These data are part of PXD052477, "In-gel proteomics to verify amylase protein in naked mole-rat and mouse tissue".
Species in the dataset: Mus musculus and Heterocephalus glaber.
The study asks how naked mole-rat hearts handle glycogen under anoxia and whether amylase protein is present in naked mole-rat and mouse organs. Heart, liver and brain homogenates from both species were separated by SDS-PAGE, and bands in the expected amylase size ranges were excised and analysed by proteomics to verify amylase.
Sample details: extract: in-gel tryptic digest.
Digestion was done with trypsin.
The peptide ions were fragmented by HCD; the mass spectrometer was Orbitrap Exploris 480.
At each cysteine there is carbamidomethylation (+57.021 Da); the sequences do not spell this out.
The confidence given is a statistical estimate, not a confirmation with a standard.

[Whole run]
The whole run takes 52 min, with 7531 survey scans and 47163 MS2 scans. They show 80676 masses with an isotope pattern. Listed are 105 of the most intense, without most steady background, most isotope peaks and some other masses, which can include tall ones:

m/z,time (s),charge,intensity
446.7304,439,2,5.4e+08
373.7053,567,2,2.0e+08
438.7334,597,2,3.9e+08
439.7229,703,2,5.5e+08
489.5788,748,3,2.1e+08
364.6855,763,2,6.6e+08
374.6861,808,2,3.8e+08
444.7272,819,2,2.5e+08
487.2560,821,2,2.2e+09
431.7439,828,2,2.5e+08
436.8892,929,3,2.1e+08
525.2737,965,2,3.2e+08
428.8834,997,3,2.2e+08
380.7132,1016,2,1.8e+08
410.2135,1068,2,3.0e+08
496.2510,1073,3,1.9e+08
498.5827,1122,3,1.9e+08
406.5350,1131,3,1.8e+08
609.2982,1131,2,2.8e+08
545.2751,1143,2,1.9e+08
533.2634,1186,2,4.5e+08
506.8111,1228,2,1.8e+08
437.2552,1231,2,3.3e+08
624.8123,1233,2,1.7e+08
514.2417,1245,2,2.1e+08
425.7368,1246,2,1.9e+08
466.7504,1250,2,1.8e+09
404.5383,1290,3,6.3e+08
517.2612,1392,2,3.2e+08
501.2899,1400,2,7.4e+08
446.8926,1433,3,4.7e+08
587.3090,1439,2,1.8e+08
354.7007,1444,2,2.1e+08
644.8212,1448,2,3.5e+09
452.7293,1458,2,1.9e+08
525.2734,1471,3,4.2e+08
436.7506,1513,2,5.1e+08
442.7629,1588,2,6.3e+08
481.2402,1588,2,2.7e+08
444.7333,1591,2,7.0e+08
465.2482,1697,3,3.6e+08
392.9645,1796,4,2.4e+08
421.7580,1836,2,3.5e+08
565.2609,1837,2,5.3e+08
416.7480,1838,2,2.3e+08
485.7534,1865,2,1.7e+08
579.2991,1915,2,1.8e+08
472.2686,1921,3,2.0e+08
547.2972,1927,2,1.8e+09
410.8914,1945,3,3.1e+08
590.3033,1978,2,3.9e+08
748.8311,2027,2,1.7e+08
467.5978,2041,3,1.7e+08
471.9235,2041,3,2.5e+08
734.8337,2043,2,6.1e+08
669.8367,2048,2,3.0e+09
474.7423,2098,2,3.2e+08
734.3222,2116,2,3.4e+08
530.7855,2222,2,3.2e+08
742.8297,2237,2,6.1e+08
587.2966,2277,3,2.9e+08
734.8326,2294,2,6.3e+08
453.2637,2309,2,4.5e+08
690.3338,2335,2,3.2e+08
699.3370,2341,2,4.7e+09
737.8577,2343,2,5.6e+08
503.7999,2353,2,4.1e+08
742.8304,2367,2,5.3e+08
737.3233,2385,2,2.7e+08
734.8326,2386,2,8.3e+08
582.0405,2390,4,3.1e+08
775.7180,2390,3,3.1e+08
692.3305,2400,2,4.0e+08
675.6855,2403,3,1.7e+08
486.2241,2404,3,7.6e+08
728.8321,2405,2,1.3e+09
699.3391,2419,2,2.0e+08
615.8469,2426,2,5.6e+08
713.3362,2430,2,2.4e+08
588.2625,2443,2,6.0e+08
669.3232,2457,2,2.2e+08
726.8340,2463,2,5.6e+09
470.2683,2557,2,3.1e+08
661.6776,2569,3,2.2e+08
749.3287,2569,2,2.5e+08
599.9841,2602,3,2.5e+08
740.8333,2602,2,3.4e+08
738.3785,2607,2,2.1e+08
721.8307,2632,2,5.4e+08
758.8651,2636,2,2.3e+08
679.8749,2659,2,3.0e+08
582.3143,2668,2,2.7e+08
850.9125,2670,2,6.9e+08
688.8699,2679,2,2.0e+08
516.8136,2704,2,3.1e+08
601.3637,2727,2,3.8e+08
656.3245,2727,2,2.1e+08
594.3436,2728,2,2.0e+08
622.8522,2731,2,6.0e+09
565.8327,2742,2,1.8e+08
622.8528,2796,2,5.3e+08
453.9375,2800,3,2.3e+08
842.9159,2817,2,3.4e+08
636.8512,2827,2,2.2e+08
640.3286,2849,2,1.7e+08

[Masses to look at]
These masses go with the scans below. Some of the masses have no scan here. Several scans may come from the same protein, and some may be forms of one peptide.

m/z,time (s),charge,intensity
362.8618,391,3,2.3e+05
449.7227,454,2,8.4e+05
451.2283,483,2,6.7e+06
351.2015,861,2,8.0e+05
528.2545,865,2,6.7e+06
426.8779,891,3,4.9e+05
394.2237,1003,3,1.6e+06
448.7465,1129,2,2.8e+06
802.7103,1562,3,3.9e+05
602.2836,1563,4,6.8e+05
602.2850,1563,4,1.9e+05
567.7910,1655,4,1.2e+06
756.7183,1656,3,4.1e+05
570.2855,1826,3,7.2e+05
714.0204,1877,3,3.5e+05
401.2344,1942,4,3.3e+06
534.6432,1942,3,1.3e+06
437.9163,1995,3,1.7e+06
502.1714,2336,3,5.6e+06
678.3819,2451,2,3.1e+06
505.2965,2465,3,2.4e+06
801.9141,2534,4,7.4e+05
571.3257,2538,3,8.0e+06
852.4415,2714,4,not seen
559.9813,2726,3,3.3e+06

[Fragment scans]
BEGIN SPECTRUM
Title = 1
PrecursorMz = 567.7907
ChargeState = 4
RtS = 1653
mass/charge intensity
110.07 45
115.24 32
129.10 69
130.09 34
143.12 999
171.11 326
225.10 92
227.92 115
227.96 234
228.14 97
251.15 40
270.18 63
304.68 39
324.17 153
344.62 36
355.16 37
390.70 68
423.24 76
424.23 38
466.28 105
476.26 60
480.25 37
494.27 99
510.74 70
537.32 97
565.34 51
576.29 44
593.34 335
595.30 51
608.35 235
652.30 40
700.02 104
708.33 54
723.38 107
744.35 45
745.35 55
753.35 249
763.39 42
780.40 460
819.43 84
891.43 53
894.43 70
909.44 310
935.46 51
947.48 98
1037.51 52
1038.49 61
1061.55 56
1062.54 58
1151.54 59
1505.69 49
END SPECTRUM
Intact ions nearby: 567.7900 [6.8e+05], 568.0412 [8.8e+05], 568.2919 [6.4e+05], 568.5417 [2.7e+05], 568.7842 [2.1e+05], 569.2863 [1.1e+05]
Candidate: AVGLVSHVPEQNQEGDAAYRK
Confidence in the match: almost certain, 99%
Other possibilities: n/a
Protein: Methylglutaconyl-CoA hydratase, mitochondrial isoform X1 (Auh, A0AAX6QCJ8, Heterocephalus glaber)
Ion assignments: 466.28 = y3, 537.32 = y4, 608.35 = y5, 304.68 = y5^2, 723.38 = y6, 780.40 = y7, 390.70 = y7^2, 909.44 = y8, 1037.51 = y9, 1151.54 = y10, 1505.69 = y13, 753.35 = y13^2, 700.02 = y19^3, 171.11 = b2, 228.14 = b3, 129.10 = y1-H2O, 130.09 = y1-NH3, 891.43 = y8-H2O, 510.74 = y9-NH3^2, 744.35 = y13-H2O^2, 143.12 = a2, 225.10 = internal SH, 270.18 = internal VGL, 324.17 = internal VSH, 355.16 = internal PEQ, 423.24 = internal VSHV, 110.07 = imm. H

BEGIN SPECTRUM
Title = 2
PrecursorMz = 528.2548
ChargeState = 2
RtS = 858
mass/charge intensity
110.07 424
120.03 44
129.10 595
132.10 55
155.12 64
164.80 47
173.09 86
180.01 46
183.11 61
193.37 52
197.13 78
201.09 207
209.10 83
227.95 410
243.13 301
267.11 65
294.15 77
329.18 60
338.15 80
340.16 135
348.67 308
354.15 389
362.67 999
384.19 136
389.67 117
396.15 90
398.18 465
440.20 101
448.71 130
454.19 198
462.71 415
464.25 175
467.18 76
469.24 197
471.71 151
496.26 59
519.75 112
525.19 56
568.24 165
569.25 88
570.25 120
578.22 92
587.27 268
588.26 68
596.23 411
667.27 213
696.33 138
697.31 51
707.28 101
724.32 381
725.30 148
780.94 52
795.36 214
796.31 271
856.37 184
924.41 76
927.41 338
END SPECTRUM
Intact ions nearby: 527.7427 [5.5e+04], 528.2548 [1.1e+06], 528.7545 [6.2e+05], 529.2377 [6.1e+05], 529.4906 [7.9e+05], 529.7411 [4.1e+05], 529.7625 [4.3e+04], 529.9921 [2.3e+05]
Candidate: KAEEEHAEL
Confidence in the match: almost certain, 99%
Other possibilities: n/a
Protein: Carboxylic ester hydrolase (GW7_12028, G5BP66, Heterocephalus glaber)
Ion assignments: 132.10 = y1, 469.24 = y4, 856.37 = y7, 927.41 = y8, 329.18 = b3, 587.27 = b5, 724.32 = b6, 362.67 = b6^2, 795.36 = b7, 398.18 = b7^2, 924.41 = b8, 462.71 = b8^2, 243.13 = y2-H2O, 183.11 = b2-NH3, 569.25 = b5-H2O, 570.25 = b5-NH3, 354.15 = b6-NH3^2, 389.67 = b7-NH3^2, 454.19 = b8-NH3^2, 696.33 = a6, 519.75 = precursor-NH3^2, 173.09 = internal AE-CO, 201.09 = internal AE, 209.10 = internal HA, 267.11 = internal EH, 338.15 = internal EHA, 396.15 = internal EEH, 525.19 = internal EEEH, 110.07 = imm. H

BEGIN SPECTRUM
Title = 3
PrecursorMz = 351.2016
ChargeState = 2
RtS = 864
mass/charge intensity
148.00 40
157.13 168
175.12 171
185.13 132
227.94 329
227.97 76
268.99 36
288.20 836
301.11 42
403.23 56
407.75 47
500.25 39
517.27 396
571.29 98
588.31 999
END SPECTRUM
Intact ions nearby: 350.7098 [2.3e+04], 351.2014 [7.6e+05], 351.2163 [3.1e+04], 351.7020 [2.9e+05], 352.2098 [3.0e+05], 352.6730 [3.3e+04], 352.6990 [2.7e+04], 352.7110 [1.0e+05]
Candidate: IASPASR
Confidence in the match: about even, 55%
Other possibilities: LAGDGLR (less likely, 5%); IAGDGLR (less likely, 5%)
Ion assignments for the leading candidate: 175.12 = y1, 517.27 = y5, 588.31 = y6, 185.13 = b2, 500.25 = y5-NH3, 571.29 = y6-NH3, 157.13 = a2

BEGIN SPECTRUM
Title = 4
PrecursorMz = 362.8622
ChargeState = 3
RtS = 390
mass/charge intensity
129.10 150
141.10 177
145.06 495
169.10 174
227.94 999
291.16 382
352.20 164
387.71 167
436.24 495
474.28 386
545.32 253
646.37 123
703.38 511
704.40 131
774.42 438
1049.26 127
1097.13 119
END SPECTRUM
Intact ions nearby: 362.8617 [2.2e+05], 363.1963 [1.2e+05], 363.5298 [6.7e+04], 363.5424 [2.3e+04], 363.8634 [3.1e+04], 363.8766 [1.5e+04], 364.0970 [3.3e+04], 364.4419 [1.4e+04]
Candidate: SGAPAGTAGGRGK
Confidence in the match: almost certain, 99%
Other possibilities: n/a
Protein: T-complex protein 1 subunit delta (CCT4, A0A0P6IXA3, Heterocephalus glaber)
Ion assignments: 474.28 = y5, 545.32 = y6, 646.37 = y7, 703.38 = y8, 352.20 = y8^2, 774.42 = y9, 387.71 = y9^2, 436.24 = y10^2, 291.16 = y10^3, 145.06 = b2, 129.10 = y1-H2O, 141.10 = internal AP-CO, 169.10 = internal AP

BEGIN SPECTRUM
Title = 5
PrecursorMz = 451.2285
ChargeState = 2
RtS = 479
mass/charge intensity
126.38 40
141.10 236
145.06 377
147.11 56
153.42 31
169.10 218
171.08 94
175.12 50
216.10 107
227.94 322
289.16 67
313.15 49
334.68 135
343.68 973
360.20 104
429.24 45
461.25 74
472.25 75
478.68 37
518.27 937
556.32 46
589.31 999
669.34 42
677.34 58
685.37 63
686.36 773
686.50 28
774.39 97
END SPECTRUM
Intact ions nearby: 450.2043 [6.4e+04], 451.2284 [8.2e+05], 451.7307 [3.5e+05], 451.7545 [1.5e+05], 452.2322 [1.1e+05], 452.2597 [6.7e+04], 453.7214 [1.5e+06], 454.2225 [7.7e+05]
Against scan 4, the neutral mass is about 185.12 Da lighter. The peaks in common include that scan's b2. Moved by the same mass: scan 4's y5 to 289.16 (y3 here), y6 to 360.20 (y4 here), y7 to 461.25 (y5 here), y8 to 518.27 (y6 here), y9 to 589.31 (y7 here).
Candidate: SGAPAGTAGGR
Confidence in the match: almost certain, 99%
Other possibilities: n/a
Protein: T-complex protein 1 subunit delta (CCT4, A0A0P6IXA3, Heterocephalus glaber)
Ion assignments: 175.12 = y1, 289.16 = y3, 360.20 = y4, 461.25 = y5, 518.27 = y6, 589.31 = y7, 686.36 = y8, 343.68 = y8^2, 145.06 = b2, 216.10 = b3, 313.15 = b4, 669.34 = y8-NH3, 334.68 = y8-H2O^2, 141.10 = internal AP-CO, 169.10 = internal AP

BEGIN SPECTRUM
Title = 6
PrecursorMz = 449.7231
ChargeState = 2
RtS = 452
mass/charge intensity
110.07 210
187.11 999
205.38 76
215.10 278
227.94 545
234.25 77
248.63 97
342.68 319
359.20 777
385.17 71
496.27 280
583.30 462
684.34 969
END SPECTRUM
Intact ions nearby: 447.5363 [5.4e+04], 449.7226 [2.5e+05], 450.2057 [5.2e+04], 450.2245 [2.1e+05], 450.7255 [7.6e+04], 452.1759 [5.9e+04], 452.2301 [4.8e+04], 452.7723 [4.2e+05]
Candidate: DVTSHPSR
Confidence in the match: almost certain, 99%
Other possibilities: n/a
Protein: Carboxylic ester hydrolase (GW7_12028, G5BP66, Heterocephalus glaber)
Ion assignments: 359.20 = y3, 496.27 = y4, 248.63 = y4^2, 583.30 = y5, 684.34 = y6, 342.68 = y6^2, 215.10 = b2, 385.17 = b4-H2O, 187.11 = a2, 110.07 = imm. H

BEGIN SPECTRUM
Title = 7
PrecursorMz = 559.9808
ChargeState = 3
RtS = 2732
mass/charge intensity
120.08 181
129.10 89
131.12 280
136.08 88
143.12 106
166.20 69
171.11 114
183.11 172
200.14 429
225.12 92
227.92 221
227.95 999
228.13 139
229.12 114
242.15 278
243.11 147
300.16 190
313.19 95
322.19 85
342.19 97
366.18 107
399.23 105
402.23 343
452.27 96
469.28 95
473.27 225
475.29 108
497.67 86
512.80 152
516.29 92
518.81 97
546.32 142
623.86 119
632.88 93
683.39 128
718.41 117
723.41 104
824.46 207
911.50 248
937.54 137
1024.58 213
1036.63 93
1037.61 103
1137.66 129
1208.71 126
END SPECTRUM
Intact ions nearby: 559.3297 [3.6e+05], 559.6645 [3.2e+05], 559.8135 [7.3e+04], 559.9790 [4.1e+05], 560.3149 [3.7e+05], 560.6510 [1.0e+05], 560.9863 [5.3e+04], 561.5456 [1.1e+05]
Candidate: NLNQALLDLHALGSAK
Confidence in the match: almost certain, 99%
Other possibilities: n/a
Protein: Ferritin (Ftl, E3VX58, Heterocephalus glaber)
Ion assignments: 475.29 = y5, 546.32 = y6, 683.39 = y7, 342.19 = y7^2, 911.50 = y9, 1024.58 = y10, 512.80 = y10^2, 1137.66 = y11, 1208.71 = y12, 228.13 = b2, 129.10 = y1-H2O, 200.14 = a2, 322.19 = internal LHA, 366.18 = internal DLH
Apparently also in the isolation window: LQAVEVVITHLAPGTK, charge 3, m/z 559.33; its peaks: 242.15 = b2, 402.23 = y4, 473.27 = y5, 723.41 = y7, 824.46 = y8, 937.54 = y9

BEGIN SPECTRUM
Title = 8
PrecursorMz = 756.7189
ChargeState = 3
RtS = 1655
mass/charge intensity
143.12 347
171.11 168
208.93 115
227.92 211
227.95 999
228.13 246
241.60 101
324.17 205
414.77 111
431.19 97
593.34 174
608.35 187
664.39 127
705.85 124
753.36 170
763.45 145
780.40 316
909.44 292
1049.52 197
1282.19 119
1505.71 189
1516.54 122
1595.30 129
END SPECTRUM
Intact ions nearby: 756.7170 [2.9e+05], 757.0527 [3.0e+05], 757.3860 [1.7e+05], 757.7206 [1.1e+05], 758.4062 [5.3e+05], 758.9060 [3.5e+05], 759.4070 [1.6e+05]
The same neutral mass as scan 1, in a different charge state and at about the same time. Shared peaks include scan 1's b2, b3, y5, y7, y8, y13 and y13^2.
Candidate: AVGLVSHVPEQNQEGDAAYRK
Confidence in the match: highly likely, 90%
Other possibilities: n/a
Protein: Methylglutaconyl-CoA hydratase, mitochondrial isoform X1 (Auh, A0AAX6QCJ8, Heterocephalus glaber)
Ion assignments: 608.35 = y5, 780.40 = y7, 909.44 = y8, 1505.71 = y13, 753.36 = y13^2, 1049.52 = y19^2, 171.11 = b2, 228.13 = b3, 763.45 = b8, 143.12 = a2, 324.17 = internal VSH

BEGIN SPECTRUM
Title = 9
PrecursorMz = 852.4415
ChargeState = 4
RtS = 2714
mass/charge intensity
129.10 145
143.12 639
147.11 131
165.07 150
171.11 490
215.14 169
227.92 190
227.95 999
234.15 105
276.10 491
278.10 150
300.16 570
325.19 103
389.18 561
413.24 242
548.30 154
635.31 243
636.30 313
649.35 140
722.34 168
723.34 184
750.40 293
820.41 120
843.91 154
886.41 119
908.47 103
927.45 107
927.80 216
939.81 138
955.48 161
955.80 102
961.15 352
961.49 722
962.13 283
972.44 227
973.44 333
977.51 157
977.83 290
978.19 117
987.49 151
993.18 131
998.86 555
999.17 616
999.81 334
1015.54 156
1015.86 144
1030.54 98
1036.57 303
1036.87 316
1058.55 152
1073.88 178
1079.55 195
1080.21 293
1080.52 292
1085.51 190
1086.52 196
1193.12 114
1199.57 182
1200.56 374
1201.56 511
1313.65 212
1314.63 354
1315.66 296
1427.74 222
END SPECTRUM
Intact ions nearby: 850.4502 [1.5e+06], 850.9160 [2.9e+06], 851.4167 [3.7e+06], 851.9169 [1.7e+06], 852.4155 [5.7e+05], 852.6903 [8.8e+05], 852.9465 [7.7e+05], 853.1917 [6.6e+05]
Candidate: GLEILTDM(+15.99)SRPVELSDRETLLNSATTSLNSK
Confidence in the match: highly likely, 90%
Other possibilities: n/a
Protein: T-complex protein 1 subunit delta (CCT4, A0A0P6IXA3, Heterocephalus glaber)
Ion assignments: 147.11 = y1, 234.15 = y2, 548.30 = y5, 649.35 = y6, 750.40 = y7, 908.47 = y9, 927.45 = y25^3, 961.15 = y26^3, 998.86 = y27^3, 1079.55 = y29^3, 171.11 = b2, 300.16 = b3, 413.24 = b4, 1193.12 = b21^2, 1058.55 = b29^3, 129.10 = y1-H2O, 820.41 = b15-H2O^2, 143.12 = a2, 961.49 = y26^3+i

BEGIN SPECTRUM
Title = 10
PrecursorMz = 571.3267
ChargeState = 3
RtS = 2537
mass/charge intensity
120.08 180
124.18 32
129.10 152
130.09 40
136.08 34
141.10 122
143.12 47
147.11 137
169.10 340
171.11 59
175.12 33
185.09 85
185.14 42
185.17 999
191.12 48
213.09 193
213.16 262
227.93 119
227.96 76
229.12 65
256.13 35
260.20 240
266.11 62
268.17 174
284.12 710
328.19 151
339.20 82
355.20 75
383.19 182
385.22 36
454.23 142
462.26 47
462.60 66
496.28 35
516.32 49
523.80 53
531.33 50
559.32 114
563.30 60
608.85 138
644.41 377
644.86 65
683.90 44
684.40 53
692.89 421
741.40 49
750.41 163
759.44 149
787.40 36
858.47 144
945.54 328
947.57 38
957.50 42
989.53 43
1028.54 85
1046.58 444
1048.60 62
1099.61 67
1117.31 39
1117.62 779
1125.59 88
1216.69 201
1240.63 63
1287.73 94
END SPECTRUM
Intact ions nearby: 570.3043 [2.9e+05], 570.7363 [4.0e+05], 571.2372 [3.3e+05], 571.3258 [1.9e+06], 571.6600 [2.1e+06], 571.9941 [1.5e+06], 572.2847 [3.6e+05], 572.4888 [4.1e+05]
Candidate: VIDPAVATSVDLRDIK
Confidence in the match: almost certain, 99%
Other possibilities: n/a
Protein: T-complex protein 1 subunit delta (CCT4, A0A0P6IXA3, Heterocephalus glaber)
Ion assignments: 147.11 = y1, 260.20 = y2, 531.33 = y4, 644.41 = y5, 759.44 = y6, 945.54 = y8, 1046.58 = y9, 523.80 = y9^2, 1117.62 = y10, 559.32 = y10^2, 1216.69 = y11, 608.85 = y11^2, 1287.73 = y12, 692.89 = y13^2, 462.26 = y13^3, 750.41 = y14^2, 213.16 = b2, 328.19 = b3, 496.28 = b5, 129.10 = y1-H2O, 130.09 = y1-NH3, 1099.61 = y10-H2O, 683.90 = y13-H2O^2, 741.40 = y14-H2O^2, 185.17 = a2, 141.10 = internal PA-CO, 143.12 = internal AV-CO, 169.10 = internal PA, 171.11 = internal AV, 185.09 = internal DP-CO, 213.09 = internal DP, 229.12 = internal ID, 268.17 = internal PAV, 284.12 = internal DPA, 339.20 = internal PAVA, 383.19 = internal DPAV, 385.22 = internal DLR, 462.60 = y13^3+i, 684.40 = y13-H2O^2+i

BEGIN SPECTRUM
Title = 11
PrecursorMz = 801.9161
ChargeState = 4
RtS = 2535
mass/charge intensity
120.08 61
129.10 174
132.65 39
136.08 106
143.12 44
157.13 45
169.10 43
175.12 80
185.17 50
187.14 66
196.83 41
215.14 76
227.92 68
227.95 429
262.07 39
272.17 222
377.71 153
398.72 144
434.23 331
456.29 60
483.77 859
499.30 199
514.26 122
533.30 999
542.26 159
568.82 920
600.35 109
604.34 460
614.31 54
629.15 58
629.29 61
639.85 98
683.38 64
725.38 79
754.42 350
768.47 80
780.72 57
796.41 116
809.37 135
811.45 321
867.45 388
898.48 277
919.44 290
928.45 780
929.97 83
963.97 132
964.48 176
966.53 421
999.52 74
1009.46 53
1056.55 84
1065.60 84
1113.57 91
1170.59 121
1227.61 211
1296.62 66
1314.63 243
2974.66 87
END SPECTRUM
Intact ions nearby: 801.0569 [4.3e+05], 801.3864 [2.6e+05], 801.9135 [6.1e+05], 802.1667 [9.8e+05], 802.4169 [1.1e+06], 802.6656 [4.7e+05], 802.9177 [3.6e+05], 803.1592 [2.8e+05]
Candidate: (+42.01)-AASKPVEAAVVAAAAPGSGSGVSGGGGTSGPGTGGLPR
Confidence in the match: almost certain, 99%
Other possibilities: n/a
Protein: Mitochondrial import receptor subunit TOM70 (Tomm70, A0AAX6PR82, Heterocephalus glaber)
Ion assignments: 175.12 = y1, 272.17 = y2, 499.30 = y5, 600.35 = y6, 754.42 = y8, 377.71 = y8^2, 811.45 = y9, 898.48 = y10, 999.52 = y11, 1056.55 = y12, 1113.57 = y13, 1170.59 = y14, 1227.61 = y15, 614.31 = y15^2, 1314.63 = y16, 928.45 = y23^2, 963.97 = y24^2, 725.38 = b7, 796.41 = b8, 398.72 = b8^2, 867.45 = b9, 434.23 = b9^2, 966.53 = b10, 483.77 = b10^2, 1065.60 = b11, 533.30 = b11^2, 568.82 = b12^2, 604.34 = b13^2, 639.85 = b14^2, 1296.62 = y16-H2O, 919.44 = y23-H2O^2, 169.10 = internal AP, 964.48 = y24^2+i

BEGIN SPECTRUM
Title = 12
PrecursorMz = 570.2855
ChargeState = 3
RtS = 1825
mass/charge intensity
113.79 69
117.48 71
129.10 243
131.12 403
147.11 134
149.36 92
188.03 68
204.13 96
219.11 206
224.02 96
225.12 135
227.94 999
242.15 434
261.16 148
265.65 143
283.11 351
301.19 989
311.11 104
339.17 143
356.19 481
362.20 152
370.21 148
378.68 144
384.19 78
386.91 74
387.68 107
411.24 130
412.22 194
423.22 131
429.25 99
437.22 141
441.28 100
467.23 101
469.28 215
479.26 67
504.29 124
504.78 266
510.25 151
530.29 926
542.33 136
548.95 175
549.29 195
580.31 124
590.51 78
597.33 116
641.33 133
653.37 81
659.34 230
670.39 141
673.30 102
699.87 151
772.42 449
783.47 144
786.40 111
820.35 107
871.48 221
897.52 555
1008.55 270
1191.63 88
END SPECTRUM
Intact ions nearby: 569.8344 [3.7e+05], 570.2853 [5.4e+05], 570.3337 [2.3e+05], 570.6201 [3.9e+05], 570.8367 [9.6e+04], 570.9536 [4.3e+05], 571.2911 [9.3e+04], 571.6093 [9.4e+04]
Candidate: M(+15.99)YFDKHVLEPATGGK
Confidence in the match: almost certain, 99%
Other possibilities: n/a
Protein: ATPase family AAA domain-containing protein 3A (GW7_21674, G5ATP4, Heterocephalus glaber)
Ion assignments: 147.11 = y1, 204.13 = y2, 261.16 = y3, 362.20 = y4, 530.29 = y6, 265.65 = y6^2, 659.34 = y7, 772.42 = y8, 871.48 = y9, 1008.55 = y10, 504.78 = y10^2, 699.87 = y13^2, 311.11 = b2, 129.10 = y1-H2O, 641.33 = y7-H2O, 820.35 = b6-H2O, 283.11 = a2, 548.95 = precursor-CH4SO^3, 384.19 = internal PATGG, 479.26 = internal HVLE, 549.29 = precursor-CH4SO^3+i
Apparently also in the isolation window: LQNLQLQPGK, charge 2, m/z 569.83; its peaks: 242.15 = b2, 301.19 = y3, 356.19 = b3, 429.25 = y4, 469.28 = b4, 542.33 = y5, 597.33 = b5, 670.39 = y6, 783.47 = y7, 897.52 = y8

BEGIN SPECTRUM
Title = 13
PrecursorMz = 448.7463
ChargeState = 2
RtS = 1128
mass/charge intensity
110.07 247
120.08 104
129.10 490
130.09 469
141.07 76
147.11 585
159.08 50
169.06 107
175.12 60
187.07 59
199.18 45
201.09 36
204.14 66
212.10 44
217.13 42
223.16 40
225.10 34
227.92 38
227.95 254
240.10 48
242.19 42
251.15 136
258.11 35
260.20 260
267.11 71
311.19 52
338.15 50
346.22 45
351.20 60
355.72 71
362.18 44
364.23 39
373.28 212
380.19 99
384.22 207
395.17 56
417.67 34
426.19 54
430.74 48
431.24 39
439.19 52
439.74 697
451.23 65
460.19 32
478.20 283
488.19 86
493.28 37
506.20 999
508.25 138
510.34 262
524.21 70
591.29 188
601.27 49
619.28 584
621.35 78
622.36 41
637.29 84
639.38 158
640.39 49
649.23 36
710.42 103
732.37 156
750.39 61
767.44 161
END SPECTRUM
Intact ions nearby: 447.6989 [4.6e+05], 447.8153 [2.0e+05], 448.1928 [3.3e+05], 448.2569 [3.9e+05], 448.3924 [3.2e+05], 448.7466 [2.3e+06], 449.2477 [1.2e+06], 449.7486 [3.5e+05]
Candidate: EGAEHLLK
Confidence in the match: almost certain, 99%
Other possibilities: n/a
Protein: Ferritin (Ftl, E3VX58, Heterocephalus glaber)
Ion assignments: 147.11 = y1, 260.20 = y2, 373.28 = y3, 510.34 = y4, 639.38 = y5, 710.42 = y6, 355.72 = y6^2, 767.44 = y7, 384.22 = y7^2, 187.07 = b2, 258.11 = b3, 524.21 = b5, 637.29 = b6, 750.39 = b7, 129.10 = y1-H2O, 130.09 = y1-NH3, 242.19 = y2-H2O, 622.36 = y5-NH3, 311.19 = y5-H2O^2, 169.06 = b2-H2O, 240.10 = b3-H2O, 506.20 = b5-H2O, 619.28 = b6-H2O, 732.37 = b7-H2O, 159.08 = a2, 439.74 = precursor-H2O^2, 201.09 = internal AE, 223.16 = internal HL-CO, 251.15 = internal HL, 267.11 = internal EH, 338.15 = internal AEH, 362.18 = internal EHL-H2O, 364.23 = internal HLL, 380.19 = internal EHL, 395.17 = internal GAEH, 451.23 = internal AEHL, 493.28 = internal EHLL, 110.07 = imm. H

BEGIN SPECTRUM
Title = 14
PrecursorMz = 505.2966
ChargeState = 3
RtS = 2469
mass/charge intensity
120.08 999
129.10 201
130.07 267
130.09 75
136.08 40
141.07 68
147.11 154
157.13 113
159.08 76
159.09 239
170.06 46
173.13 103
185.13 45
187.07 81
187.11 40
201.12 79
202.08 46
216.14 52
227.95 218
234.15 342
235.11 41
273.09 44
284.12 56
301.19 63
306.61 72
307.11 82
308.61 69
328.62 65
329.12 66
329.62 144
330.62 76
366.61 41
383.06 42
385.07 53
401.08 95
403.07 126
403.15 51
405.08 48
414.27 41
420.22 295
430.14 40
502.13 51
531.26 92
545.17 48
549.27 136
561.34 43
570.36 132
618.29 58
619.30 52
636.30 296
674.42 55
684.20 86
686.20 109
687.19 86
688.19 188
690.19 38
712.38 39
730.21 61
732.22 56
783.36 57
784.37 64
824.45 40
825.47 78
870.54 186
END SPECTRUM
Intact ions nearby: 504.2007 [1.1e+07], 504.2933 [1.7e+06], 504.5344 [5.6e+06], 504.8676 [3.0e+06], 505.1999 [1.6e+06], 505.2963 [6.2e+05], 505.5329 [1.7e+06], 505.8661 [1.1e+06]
Candidate: NSSNLKPVLFIGPK
Confidence in the match: almost certain, 99%
Other possibilities: n/a
Protein: Saccharopine dehydrogenase-like oxidoreductase (Sccpdh, G5ALP8, Heterocephalus glaber)
Ion assignments: 147.11 = y1, 301.19 = y3, 414.27 = y4, 561.34 = y5, 674.42 = y6, 870.54 = y8, 202.08 = b2, 403.15 = b4, 129.10 = y1-H2O, 130.09 = y1-NH3, 120.08 = imm. F

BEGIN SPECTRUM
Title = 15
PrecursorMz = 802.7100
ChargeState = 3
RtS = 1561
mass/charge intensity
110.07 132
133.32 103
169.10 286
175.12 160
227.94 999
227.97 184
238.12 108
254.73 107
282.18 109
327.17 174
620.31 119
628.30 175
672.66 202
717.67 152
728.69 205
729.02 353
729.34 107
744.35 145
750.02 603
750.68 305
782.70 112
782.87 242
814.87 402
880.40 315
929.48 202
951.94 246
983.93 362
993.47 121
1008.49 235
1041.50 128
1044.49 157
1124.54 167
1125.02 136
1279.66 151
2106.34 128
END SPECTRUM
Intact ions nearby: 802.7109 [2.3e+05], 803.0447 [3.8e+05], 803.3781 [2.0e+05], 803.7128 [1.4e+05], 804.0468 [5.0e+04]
Candidate: ASPALGSGHPEGSGAHLEM(+15.99)NSLDR
Confidence in the match: highly likely, 90%
Other possibilities: n/a
Protein: Mitochondrial import receptor subunit TOM70 (Tomm70, A0AAX6PR82, Heterocephalus glaber)
Ion assignments: 175.12 = y1, 880.40 = y7, 993.47 = y8, 814.87 = y15^2, 983.93 = y19^2, 717.67 = y21^3, 1124.54 = y22^2, 750.02 = y22^3, 327.17 = b4, 782.87 = y15-CH4SO^2, 951.94 = y19-CH4SO^2, 238.12 = b3-H2O, 282.18 = internal PAL, 110.07 = imm. H

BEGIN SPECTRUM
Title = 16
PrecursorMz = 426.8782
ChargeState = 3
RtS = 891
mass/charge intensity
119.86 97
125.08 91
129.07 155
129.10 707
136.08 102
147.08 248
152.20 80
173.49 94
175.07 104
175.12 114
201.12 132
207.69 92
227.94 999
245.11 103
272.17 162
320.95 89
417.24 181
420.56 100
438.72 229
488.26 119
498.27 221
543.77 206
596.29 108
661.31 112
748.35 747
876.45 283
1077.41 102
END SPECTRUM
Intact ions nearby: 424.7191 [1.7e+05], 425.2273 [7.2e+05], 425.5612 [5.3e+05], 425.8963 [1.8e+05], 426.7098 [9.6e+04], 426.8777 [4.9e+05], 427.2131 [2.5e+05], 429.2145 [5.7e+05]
Candidate: SSEVKSEDELR
Confidence in the match: almost certain, 99%
Other possibilities: n/a
Protein: Methylglutaconyl-CoA hydratase, mitochondrial isoform X1 (Auh, A0AAX6QCJ8, Heterocephalus glaber)
Ion assignments: 175.12 = y1, 417.24 = y3, 661.31 = y5, 748.35 = y6, 876.45 = y7, 438.72 = y7^2, 488.26 = y8^2, 596.29 = y10^2, 175.07 = b2, 543.77 = y9-H2O^2, 147.08 = a2

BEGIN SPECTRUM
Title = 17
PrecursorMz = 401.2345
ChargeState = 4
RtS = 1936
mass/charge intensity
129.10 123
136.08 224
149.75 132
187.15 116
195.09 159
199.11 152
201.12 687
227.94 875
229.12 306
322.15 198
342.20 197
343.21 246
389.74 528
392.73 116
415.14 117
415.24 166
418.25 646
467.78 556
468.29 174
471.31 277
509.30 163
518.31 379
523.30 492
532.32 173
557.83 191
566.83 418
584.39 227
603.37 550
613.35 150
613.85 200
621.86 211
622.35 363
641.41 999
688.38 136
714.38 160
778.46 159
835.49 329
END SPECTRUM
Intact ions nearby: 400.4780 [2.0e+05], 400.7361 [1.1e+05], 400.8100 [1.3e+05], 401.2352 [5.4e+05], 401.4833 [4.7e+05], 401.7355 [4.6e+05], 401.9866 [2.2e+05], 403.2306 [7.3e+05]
Candidate: LDIQPTVGHGLKAPR
Confidence in the match: almost certain, 99%
Other possibilities: n/a
Protein: Carboxylic ester hydrolase (GW7_12028, G5BP66, Heterocephalus glaber)
Ion assignments: 343.21 = y3, 471.31 = y4, 584.39 = y5, 641.41 = y6, 389.74 = y7^2, 835.49 = y8, 418.25 = y8^2, 467.78 = y9^2, 518.31 = y10^2, 566.83 = y11^2, 229.12 = b2, 342.20 = b3, 509.30 = y10-H2O^2, 557.83 = y11-H2O^2, 621.86 = y12-H2O^2, 622.35 = y12-NH3^2, 201.12 = a2, 195.09 = internal GH, 199.11 = internal PT

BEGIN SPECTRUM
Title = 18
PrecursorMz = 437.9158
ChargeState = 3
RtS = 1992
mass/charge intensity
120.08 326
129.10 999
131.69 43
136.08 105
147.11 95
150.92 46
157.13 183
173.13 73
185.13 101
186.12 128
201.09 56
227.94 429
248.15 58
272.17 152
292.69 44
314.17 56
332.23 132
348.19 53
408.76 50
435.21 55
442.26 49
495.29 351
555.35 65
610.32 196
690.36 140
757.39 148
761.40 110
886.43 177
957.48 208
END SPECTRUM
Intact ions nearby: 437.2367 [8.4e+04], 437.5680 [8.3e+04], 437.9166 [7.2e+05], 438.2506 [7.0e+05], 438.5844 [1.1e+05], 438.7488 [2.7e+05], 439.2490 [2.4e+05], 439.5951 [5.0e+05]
Candidate: LKLAEFDYGKK
Confidence in the match: almost certain, 99%
Other possibilities: n/a
Protein: ATPase family AAA domain-containing protein 3A (GW7_21674, G5ATP4, Heterocephalus glaber)
Ion assignments: 147.11 = y1, 332.23 = y3, 495.29 = y4, 248.15 = y4^2, 610.32 = y5, 757.39 = y6, 886.43 = y7, 957.48 = y8, 555.35 = b5, 129.10 = y1-H2O, 435.21 = y7-NH3^2, 157.13 = internal LA-CO, 185.13 = internal LA, 186.12 = internal GK, 201.09 = internal AE, 120.08 = imm. F, 136.08 = imm. Y

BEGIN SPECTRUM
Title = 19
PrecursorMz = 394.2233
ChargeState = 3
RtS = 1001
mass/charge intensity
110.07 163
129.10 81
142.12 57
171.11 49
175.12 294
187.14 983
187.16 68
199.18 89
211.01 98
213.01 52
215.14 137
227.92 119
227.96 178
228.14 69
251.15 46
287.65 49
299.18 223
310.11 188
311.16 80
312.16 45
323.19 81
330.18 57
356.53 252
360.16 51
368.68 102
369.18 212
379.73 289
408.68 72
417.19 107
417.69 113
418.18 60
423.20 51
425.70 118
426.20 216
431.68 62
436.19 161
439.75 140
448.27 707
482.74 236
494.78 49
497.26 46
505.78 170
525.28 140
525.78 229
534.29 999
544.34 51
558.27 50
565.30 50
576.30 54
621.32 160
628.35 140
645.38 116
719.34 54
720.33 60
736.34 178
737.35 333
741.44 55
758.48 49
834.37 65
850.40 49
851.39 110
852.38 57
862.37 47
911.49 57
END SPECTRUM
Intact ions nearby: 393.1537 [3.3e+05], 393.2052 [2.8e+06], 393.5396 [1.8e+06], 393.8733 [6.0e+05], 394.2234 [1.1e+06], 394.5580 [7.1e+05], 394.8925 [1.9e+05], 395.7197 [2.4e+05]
Candidate: IGDHLTNVRR
Confidence in the match: almost certain, 99%
Other possibilities: n/a
Protein: Ferritin (Ftl, E3VX58, Heterocephalus glaber)
Ion assignments: 175.12 = y1, 544.34 = y4, 645.38 = y5, 323.19 = y5^2, 379.73 = y6^2, 448.27 = y7^2, 299.18 = y7^3, 505.78 = y8^2, 534.29 = y9^2, 356.53 = y9^3, 171.11 = b2, 423.20 = b4, 628.35 = y5-NH3, 741.44 = y6-NH3, 439.75 = y7-NH3^2, 497.26 = y8-NH3^2, 525.28 = y9-H2O^2, 525.78 = y9-NH3^2, 494.78 = b9-H2O^2, 310.11 = internal GDH, 110.07 = imm. H

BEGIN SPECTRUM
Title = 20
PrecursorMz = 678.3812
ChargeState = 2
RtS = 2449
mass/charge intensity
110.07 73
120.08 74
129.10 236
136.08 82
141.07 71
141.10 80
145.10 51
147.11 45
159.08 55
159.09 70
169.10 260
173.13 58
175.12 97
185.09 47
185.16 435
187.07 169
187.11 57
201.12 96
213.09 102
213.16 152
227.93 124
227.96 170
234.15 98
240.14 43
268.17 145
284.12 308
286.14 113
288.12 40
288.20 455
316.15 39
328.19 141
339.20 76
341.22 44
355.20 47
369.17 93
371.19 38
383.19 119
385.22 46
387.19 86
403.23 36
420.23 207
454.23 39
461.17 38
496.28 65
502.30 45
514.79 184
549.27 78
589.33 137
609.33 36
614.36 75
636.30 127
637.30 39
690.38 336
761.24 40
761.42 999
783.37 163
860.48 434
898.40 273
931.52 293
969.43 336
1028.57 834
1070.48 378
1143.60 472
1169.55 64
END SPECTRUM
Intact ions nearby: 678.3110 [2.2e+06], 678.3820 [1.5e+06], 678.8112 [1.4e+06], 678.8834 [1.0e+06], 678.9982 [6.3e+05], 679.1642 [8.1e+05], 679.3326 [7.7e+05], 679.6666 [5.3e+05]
Relative to scan 10, the neutral mass is about 356.21 Da lighter. Shared peaks include that scan's b2, b3 and b5. Moved by the same mass: scan 10's y4 to 175.12 (y1 here), y5 to 288.20 (y2 here), y6 to 403.23 (y3 here), y8 to 589.33 (y5 here), y9 to 690.38 (y6 here).
Candidate: VIDPAVATSVDLR
Confidence in the match: almost certain, 99%
Other possibilities: n/a
Protein: T-complex protein 1 subunit delta (CCT4, A0A0P6IXA3, Heterocephalus glaber)
Ion assignments: 175.12 = y1, 288.20 = y2, 403.23 = y3, 502.30 = y4, 589.33 = y5, 690.38 = y6, 761.42 = y7, 860.48 = y8, 931.52 = y9, 1028.57 = y10, 514.79 = y10^2, 1143.60 = y11, 213.16 = b2, 328.19 = b3, 496.28 = b5, 385.22 = y3-H2O, 185.16 = a2, 141.10 = internal PA-CO, 169.10 = internal PA, 185.09 = internal DP-CO, 187.11 = internal SV, 213.09 = internal DP, 268.17 = internal PAV, 284.12 = internal DPA, 339.20 = internal PAVA, 383.19 = internal DPAV

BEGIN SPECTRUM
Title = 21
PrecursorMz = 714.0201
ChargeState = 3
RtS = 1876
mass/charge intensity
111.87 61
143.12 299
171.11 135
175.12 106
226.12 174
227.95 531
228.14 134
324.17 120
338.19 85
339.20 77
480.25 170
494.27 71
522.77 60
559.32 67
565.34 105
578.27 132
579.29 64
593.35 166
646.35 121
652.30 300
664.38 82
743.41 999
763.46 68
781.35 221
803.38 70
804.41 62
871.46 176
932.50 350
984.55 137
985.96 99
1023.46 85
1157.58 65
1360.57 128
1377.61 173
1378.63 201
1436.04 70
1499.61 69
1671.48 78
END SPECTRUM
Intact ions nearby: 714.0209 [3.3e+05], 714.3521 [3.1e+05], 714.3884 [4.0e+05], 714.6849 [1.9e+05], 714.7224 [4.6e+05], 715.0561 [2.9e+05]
Relative to scan 1, this peptide measures about 128.10 Da lighter. Shared peaks include that scan's b2 and b3. Moved by the same mass: scan 1's y3 to 338.19 (y2 here), y5 to 480.25 (y4 here), y7 to 652.30 (y6 here), y8 to 781.35 (y7 here), y10 to 1023.46 (y9 here).
Candidate: AVGLVSHVPEQNQEGDAAYR
Confidence in the match: almost certain, 99%
Other possibilities: n/a
Protein: Methylglutaconyl-CoA hydratase, mitochondrial isoform X1 (Auh, A0AAX6QCJ8, Heterocephalus glaber)
Ion assignments: 175.12 = y1, 338.19 = y2, 480.25 = y4, 652.30 = y6, 781.35 = y7, 1023.46 = y9, 1377.61 = y12, 171.11 = b2, 228.14 = b3, 664.38 = b7, 763.46 = b8, 1360.57 = y12-NH3, 646.35 = b7-H2O, 143.12 = a2, 324.17 = internal VSH
Apparently also in the isolation window: LLQPHSQQPQLQPSPVTSR, charge 3, m/z 714.39; its peaks: 559.32 = y5, 743.41 = y7, 871.46 = y8, 932.50 = b8, 984.55 = y9

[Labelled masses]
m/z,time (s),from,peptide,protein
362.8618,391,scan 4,SGAPAGTAGGRGK,CCT4
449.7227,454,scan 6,DVTSHPSR,Carboxylic ester hydrolase (G5BP66)
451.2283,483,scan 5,SGAPAGTAGGR,CCT4
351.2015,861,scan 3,IASPASR (uncertain),-
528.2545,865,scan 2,KAEEEHAEL,Carboxylic ester hydrolase (G5BP66)
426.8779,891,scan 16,SSEVKSEDELR,Auh
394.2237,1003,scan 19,IGDHLTNVRR,Ftl
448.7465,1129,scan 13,EGAEHLLK,Ftl
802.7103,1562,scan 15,ASPALGSGHPEGSGAHLEM(+15.99)NSLDR,Tomm70
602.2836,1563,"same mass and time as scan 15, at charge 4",ASPALGSGHPEGSGAHLEM(+15.99)NSLDR,Tomm70
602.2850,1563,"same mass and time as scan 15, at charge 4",ASPALGSGHPEGSGAHLEM(+15.99)NSLDR,Tomm70
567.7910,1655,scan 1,AVGLVSHVPEQNQEGDAAYRK,Auh
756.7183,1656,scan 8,AVGLVSHVPEQNQEGDAAYRK,Auh
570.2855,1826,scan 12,M(+15.99)YFDKHVLEPATGGK,ATPase family AAA domain-containing protein 3A (G5ATP4)
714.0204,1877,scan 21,AVGLVSHVPEQNQEGDAAYR,Auh
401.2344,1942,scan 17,LDIQPTVGHGLKAPR,Carboxylic ester hydrolase (G5BP66)
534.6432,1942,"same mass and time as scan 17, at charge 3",LDIQPTVGHGLKAPR,Carboxylic ester hydrolase (G5BP66)
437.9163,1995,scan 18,LKLAEFDYGKK,ATPase family AAA domain-containing protein 3A (G5ATP4)
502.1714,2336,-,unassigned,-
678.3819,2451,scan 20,VIDPAVATSVDLR,CCT4
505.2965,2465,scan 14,NSSNLKPVLFIGPK,Sccpdh
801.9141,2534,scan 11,(+42.01)-AASKPVEAAVVAAAAPGSGSGVSGGGGTSGPGTGGLPR,Tomm70
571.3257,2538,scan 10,VIDPAVATSVDLRDIK,CCT4
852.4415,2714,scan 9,GLEILTDM(+15.99)SRPVELSDRETLLNSATTSLNSK,CCT4
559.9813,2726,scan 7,NLNQALLDLHALGSAK,Ftl

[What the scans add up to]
- Scans 1, 8, 16 and 21: 3 peptides of Methylglutaconyl-CoA hydratase, mitochondrial isoform X1 (Auh, A0AAX6QCJ8, Heterocephalus glaber). These scans cover residues 66-76 and 248-268 of its 337 residues.
- Scans 2, 6 and 17: 3 peptides of Carboxylic ester hydrolase (GW7_12028, G5BP66, Heterocephalus glaber). These scans cover residues 90-97, 523-537 and 554-562 of its 562 residues.
- Scans 4, 5, 9, 10 and 20: 5 peptides of T-complex protein 1 subunit delta (CCT4, A0A0P6IXA3, Heterocephalus glaber). These scans cover residues 9-21, 144-174 and 194-209 of its 539 residues.
- Scans 7, 13 and 19: 3 peptides of Ferritin (Ftl, E3VX58, Heterocephalus glaber). These scans cover residues 61-68, 106-121 and 145-154 of its 175 residues.
- Scans 11 and 15: 2 peptides of Mitochondrial import receptor subunit TOM70 (Tomm70, A0AAX6PR82, Heterocephalus glaber). These scans cover residues 58-95 and 147-170 of its 665 residues.
- Scans 12 and 18: 2 peptides of ATPase family AAA domain-containing protein 3A (GW7_21674, G5ATP4, Heterocephalus glaber). These scans cover residues 548-562 and 565-575 of its 806 residues.